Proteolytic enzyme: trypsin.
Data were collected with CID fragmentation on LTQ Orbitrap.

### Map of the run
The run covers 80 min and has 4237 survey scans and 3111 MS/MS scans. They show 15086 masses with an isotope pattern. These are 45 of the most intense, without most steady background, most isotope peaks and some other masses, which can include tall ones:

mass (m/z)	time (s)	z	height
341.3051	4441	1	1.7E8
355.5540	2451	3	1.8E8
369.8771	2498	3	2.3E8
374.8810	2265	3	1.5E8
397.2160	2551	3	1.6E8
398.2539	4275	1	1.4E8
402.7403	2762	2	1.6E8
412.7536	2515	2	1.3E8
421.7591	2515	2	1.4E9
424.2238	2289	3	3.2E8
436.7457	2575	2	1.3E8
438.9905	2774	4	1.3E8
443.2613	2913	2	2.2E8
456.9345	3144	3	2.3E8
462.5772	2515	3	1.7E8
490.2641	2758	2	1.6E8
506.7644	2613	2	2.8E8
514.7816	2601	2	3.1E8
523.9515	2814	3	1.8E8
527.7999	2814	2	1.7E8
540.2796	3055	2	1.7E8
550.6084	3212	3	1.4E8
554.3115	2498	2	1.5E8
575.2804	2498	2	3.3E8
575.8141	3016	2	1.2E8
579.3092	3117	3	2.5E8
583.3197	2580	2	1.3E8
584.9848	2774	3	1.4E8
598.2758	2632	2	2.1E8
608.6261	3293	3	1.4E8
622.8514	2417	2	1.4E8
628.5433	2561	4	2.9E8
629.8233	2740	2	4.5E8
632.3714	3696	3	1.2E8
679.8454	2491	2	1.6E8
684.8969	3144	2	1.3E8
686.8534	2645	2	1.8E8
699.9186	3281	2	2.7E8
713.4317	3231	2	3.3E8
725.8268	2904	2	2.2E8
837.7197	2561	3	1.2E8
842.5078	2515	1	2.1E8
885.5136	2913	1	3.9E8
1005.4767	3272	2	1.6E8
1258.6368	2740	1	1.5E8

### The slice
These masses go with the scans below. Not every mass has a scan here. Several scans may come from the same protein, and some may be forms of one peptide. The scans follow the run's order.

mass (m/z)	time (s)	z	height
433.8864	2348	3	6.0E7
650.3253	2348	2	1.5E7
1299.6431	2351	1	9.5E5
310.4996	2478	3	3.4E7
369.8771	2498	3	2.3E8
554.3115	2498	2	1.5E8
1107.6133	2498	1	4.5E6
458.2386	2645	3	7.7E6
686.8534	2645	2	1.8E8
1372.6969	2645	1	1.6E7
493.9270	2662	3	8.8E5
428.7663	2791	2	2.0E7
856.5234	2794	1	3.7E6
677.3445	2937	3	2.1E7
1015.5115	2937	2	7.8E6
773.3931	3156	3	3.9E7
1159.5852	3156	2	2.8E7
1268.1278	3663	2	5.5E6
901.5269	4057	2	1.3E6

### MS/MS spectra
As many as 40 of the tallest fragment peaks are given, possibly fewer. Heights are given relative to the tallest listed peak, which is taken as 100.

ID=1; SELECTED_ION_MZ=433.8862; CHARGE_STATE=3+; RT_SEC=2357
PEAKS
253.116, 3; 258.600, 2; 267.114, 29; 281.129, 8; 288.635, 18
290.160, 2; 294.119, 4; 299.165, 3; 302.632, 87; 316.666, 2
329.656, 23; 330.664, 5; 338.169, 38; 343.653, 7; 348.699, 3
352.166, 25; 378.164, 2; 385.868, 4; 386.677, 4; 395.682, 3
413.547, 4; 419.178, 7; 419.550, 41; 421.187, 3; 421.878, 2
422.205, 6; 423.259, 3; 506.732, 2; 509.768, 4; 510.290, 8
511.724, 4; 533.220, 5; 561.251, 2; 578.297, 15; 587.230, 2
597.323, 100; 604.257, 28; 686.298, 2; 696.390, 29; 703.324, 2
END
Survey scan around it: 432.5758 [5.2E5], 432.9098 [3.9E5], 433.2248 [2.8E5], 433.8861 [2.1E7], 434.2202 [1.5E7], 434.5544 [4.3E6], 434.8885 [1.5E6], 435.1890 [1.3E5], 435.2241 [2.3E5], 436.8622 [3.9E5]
Sequences that fit:
1. (carb)-THHNAVSSYIK - 0.85
2. other - 0.15
Explained peaks: 423.259 = y3, 510.290 = y4, 597.323 = y5, 299.165 = y5++, 696.390 = y6, 348.699 = y6++, 509.768 = y9++, 578.297 = y10++, 385.868 = y10+++, 419.178 = b3, 533.220 = b4, 267.114 = b4++, 604.257 = b5, 302.632 = b5++, 703.324 = b6, 352.166 = b6++, 395.682 = b7++, 290.160 = y5-H2O++, 258.600 = b4-NH3++, 587.230 = b5-NH3, 294.119 = b5-NH3++, 686.298 = b6-NH3, 343.653 = b6-NH3++, 386.677 = b7-H2O++, 511.724 = b9-H2O++

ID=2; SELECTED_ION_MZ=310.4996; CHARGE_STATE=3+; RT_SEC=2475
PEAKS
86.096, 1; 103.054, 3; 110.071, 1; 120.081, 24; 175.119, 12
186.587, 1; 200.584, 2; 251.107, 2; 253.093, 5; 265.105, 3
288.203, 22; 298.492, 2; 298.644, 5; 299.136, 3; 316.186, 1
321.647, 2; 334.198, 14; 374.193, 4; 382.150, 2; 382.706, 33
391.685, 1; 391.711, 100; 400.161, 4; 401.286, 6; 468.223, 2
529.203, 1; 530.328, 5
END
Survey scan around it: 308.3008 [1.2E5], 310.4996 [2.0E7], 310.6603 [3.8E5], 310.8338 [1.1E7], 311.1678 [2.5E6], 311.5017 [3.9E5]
Sequences that fit:
1. FDHLEIR - 0.80
2. other - 0.20
Explained peaks: 175.119 = y1, 288.203 = y2, 530.328 = y4, 334.198 = y5++, 391.711 = y6++, 400.161 = b3, 200.584 = b3++, 321.647 = b5++, 382.706 = y6-H2O++, 382.150 = b3-H2O, 253.093 = int. DH, 86.096 = immonium L/I, 110.071 = immonium H, 120.081 = immonium F

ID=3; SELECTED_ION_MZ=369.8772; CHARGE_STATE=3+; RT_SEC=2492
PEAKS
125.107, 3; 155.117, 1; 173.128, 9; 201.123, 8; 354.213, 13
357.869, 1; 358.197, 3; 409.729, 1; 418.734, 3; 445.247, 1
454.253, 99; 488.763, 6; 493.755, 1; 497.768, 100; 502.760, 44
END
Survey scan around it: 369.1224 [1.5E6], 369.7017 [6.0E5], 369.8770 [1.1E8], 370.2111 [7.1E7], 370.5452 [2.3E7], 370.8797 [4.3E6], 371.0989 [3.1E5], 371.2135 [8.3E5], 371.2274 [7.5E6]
Sequences that fit:
1. LSAEFGSLRK - 0.90
Explained peaks: 354.213 = y6++, 418.734 = y7++, 454.253 = y8++, 497.768 = y9++, 201.123 = b2, 409.729 = y7-H2O++, 445.247 = y8-H2O++, 488.763 = y9-H2O++, 173.128 = a2

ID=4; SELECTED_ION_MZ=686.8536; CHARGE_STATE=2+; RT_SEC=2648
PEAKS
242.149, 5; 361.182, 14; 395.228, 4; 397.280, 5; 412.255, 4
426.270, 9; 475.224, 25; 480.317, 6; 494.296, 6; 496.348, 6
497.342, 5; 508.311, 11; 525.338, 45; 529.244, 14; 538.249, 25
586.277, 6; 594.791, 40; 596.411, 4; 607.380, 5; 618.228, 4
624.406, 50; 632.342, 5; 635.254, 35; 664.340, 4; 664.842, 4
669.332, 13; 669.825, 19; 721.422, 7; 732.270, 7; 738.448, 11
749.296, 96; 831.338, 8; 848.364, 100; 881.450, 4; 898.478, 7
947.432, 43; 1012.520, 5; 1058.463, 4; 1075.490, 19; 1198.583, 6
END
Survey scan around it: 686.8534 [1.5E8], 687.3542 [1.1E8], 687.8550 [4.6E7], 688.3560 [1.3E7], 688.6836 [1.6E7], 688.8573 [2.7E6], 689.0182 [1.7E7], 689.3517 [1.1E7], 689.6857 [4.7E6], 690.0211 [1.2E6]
Sequences that fit:
1. ALIQVVNC(cam)NGER - 0.99
Explained peaks: 361.182 = y3, 475.224 = y4, 635.254 = y5, 749.296 = y6, 848.364 = y7, 947.432 = y8, 1075.490 = y9, 538.249 = y9++, 594.791 = y10++, 426.270 = b4, 525.338 = b5, 624.406 = b6, 738.448 = b7, 898.478 = b8, 1012.520 = b9, 1198.583 = b11, 618.228 = y5-NH3, 732.270 = y6-NH3, 831.338 = y7-NH3, 1058.463 = y9-NH3, 529.244 = y9-H2O++, 586.277 = y10-NH3++, 508.311 = b5-NH3, 607.380 = b6-NH3, 721.422 = b7-NH3, 881.450 = b8-NH3, 497.342 = a5, 596.411 = a6, 242.149 = int. IQ

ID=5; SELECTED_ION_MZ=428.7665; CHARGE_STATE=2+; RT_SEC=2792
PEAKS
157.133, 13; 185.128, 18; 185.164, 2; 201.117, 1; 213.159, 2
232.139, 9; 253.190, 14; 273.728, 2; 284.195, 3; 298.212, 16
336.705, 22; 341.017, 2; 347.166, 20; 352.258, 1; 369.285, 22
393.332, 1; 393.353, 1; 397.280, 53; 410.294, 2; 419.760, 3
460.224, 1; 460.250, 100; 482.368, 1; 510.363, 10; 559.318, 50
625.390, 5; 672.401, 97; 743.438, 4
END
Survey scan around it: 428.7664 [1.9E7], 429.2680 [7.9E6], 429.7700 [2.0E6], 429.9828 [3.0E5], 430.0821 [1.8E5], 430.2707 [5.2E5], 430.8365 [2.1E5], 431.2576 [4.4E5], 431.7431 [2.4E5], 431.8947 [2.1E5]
Sequences that fit:
1. IALVIDGR - 0.99
Explained peaks: 232.139 = y2, 347.166 = y3, 460.250 = y4, 559.318 = y5, 672.401 = y6, 336.705 = y6++, 743.438 = y7, 185.128 = b2, 298.212 = b3, 397.280 = b4, 510.363 = b5, 625.390 = b6, 157.133 = a2, 369.285 = a4, 482.368 = a5, 419.760 = precursor-H2O++, 185.164 = int. LV-CO, 213.159 = int. LV, 284.195 = int. ALV

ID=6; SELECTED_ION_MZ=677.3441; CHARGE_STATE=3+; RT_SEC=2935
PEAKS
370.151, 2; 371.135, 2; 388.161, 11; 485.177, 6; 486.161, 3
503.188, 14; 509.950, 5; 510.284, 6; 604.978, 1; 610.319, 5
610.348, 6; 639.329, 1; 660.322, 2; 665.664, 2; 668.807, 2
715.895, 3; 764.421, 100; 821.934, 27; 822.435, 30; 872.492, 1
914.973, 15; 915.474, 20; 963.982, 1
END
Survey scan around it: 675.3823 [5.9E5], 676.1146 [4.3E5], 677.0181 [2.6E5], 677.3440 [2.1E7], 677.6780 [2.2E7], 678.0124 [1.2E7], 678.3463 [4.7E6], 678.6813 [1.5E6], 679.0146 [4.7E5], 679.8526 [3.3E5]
Sequences that fit:
1. NSWDPPNPHIGINVNSIR - 0.90
Explained peaks: 872.492 = y8, 610.348 = y11++, 715.895 = y13++, 764.421 = y14++, 821.934 = y15++, 914.973 = y16++, 610.319 = y16+++, 639.329 = y17+++, 388.161 = b3, 503.188 = b4, 370.151 = b3-H2O, 371.135 = b3-NH3, 485.177 = b4-H2O, 486.161 = b4-NH3, 822.435 = y15++ iso1, 915.474 = y16++ iso1

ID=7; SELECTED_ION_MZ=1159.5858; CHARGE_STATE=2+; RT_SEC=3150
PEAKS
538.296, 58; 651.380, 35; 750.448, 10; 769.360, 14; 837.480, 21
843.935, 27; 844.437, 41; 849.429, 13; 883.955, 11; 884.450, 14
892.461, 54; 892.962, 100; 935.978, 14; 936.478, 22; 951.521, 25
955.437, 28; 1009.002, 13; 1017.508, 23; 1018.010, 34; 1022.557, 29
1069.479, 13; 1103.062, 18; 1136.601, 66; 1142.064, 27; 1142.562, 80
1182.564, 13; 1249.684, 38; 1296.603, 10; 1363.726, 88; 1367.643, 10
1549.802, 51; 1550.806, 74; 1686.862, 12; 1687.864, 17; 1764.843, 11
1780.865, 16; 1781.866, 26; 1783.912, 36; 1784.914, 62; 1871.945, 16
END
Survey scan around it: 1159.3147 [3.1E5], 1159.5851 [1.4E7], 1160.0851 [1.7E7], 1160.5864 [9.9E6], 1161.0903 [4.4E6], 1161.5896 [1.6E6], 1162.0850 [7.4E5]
Sequences that fit:
1. NGIYSPHWNLNANSVIYVTR - 0.99
Explained peaks: 538.296 = y4, 651.380 = y5, 750.448 = y6, 837.480 = y7, 951.521 = y8, 1022.557 = y9, 1136.601 = y10, 1249.684 = y11, 1363.726 = y12, 1549.802 = y13, 1686.862 = y14, 843.935 = y14++, 1783.912 = y15, 892.461 = y15++, 935.978 = y16++, 1017.508 = y17++, 769.360 = b7, 955.437 = b8, 1069.479 = b9, 1182.564 = b10, 1296.603 = b11, 1367.643 = b12, 1780.865 = b16, 883.955 = y15-NH3++, 1009.002 = y17-NH3++, 844.437 = y14++ iso1, 884.450 = y15-NH3++ iso1, 892.962 = y15++ iso1, 936.478 = y16++ iso1, 1018.010 = y17++ iso1, 1550.806 = y13 iso1, 1687.864 = y14 iso1, 1781.866 = b16 iso1, 1784.914 = y15 iso1

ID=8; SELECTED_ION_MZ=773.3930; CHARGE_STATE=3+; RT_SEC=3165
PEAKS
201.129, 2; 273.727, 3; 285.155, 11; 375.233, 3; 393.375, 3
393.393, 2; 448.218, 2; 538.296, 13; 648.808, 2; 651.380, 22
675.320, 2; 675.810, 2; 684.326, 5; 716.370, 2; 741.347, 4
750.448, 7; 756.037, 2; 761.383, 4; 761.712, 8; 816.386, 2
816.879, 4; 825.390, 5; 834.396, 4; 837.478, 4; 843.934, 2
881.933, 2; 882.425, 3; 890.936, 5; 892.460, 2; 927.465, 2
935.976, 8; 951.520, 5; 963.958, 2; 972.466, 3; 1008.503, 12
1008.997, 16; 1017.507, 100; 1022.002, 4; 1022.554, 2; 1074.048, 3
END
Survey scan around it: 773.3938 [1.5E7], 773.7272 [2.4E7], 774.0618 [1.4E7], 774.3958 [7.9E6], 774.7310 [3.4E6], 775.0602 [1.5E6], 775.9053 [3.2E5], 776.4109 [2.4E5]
Same neutral mass as scan 7, at another charge and at about the same time. Shared peaks include that scan's y6, y7, y8, y9, y14++, y15++, y16++ and y17++.
Sequences that fit:
1. NGIYSPHWNLNANSVIYVTR - 0.99
Explained peaks: 375.233 = y3, 538.296 = y4, 651.380 = y5, 750.448 = y6, 837.478 = y7, 951.520 = y8, 1022.554 = y9, 843.934 = y14++, 892.460 = y15++, 935.976 = y16++, 1017.507 = y17++, 1074.048 = y18++, 716.370 = y18+++, 285.155 = b3, 448.218 = b4, 648.808 = b11++, 684.326 = b12++, 741.347 = b13++, 834.396 = b15++, 890.936 = b16++, 972.466 = b17++, 1022.002 = b18++, 927.465 = y16-NH3++, 1008.503 = y17-H2O++, 1008.997 = y17-NH3++, 675.320 = b12-H2O++, 675.810 = b12-NH3++, 825.390 = b15-H2O++, 881.933 = b16-H2O++, 882.425 = b16-NH3++, 963.958 = b17-NH3++

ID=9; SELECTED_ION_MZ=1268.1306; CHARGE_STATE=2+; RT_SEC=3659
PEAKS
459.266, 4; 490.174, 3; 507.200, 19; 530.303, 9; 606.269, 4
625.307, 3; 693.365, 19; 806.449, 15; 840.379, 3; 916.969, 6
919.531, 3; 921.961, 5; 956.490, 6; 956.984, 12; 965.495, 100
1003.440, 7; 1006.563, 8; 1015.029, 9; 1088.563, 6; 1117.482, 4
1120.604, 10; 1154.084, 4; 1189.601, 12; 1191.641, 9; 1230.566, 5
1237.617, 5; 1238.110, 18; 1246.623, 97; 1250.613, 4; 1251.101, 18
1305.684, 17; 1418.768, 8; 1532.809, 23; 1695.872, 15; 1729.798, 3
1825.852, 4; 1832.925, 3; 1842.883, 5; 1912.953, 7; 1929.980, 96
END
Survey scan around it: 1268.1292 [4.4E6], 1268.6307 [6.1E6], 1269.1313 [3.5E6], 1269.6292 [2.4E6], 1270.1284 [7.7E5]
Sequences that fit:
1. (carb)-NAMFVPHYNLNANSIIYALNGR - 0.80
2. other - 0.20
Explained peaks: 459.266 = y4, 530.303 = y5, 693.365 = y6, 806.449 = y7, 919.531 = y8, 1006.563 = y9, 1120.604 = y10, 1191.641 = y11, 1305.684 = y12, 1418.768 = y13, 1532.809 = y14, 1695.872 = y15, 1832.925 = y16, 916.969 = y16++, 1929.980 = y17, 965.495 = y17++, 1015.029 = y18++, 1088.563 = y19++, 1154.084 = y20++, 1189.601 = y21++, 507.200 = b4, 606.269 = b5, 840.379 = b7, 1003.440 = b8, 1117.482 = b9, 1230.566 = b10, 1729.798 = b15, 1842.883 = b16, 1912.953 = y17-NH3, 956.490 = y17-H2O++, 956.984 = y17-NH3++, 490.174 = b4-NH3, 1825.852 = b16-NH3, 625.307 = int. PHYNL

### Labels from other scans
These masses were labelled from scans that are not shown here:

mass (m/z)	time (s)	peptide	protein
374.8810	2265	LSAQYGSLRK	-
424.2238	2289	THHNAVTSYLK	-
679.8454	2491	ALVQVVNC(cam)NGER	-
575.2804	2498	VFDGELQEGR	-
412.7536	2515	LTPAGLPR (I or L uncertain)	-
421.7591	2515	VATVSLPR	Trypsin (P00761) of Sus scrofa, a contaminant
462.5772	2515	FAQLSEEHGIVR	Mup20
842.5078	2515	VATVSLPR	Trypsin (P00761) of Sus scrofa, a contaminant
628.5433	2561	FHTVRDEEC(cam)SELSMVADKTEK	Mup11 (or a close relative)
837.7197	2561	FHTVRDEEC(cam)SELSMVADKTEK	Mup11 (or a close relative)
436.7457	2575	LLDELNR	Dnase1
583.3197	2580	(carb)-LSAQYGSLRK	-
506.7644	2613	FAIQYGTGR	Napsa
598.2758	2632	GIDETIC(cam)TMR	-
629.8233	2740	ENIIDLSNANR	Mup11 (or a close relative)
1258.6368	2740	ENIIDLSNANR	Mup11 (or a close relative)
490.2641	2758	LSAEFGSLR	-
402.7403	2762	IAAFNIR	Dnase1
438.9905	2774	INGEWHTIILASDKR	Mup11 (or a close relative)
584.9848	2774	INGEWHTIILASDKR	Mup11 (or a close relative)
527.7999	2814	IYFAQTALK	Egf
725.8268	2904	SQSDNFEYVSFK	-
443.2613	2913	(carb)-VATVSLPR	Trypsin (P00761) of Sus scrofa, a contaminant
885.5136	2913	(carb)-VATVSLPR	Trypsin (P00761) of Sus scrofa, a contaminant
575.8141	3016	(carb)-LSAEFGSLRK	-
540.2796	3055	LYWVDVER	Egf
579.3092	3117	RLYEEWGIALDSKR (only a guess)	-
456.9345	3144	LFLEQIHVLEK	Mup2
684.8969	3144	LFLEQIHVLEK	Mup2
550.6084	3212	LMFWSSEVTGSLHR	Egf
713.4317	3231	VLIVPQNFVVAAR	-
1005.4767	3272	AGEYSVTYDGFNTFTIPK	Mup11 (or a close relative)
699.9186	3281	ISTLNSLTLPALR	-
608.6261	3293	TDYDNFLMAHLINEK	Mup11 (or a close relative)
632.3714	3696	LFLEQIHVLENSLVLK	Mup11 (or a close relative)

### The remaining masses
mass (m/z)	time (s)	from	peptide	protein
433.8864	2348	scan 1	(carb)-THHNAVSSYIK	-
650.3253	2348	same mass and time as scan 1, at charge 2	(carb)-THHNAVSSYIK	-
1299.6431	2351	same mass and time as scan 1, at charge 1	(carb)-THHNAVSSYIK	-
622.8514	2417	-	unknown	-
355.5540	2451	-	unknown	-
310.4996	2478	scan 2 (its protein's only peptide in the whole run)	FDHLEIR (uncertain)	Neto2, if the peptide is right (rests on one peptide)
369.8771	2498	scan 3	LSAEFGSLRK	-
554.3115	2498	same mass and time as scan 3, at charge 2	LSAEFGSLRK	-
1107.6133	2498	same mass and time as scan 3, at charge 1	LSAEFGSLRK	-
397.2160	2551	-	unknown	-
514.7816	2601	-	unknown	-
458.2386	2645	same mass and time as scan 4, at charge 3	ALIQVVNC(cam)NGER	-
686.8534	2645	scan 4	ALIQVVNC(cam)NGER	-
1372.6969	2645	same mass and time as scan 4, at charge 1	ALIQVVNC(cam)NGER	-
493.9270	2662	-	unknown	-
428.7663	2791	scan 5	IALVIDGR	-
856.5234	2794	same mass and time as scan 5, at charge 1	IALVIDGR	-
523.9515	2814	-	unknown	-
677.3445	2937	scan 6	NSWDPPNPHIGINVNSIR	-
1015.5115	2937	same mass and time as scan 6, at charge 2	NSWDPPNPHIGINVNSIR	-
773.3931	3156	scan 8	NGIYSPHWNLNANSVIYVTR	-
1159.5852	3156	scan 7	NGIYSPHWNLNANSVIYVTR	-
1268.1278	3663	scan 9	(carb)-NAMFVPHYNLNANSIIYALNGR (uncertain)	-
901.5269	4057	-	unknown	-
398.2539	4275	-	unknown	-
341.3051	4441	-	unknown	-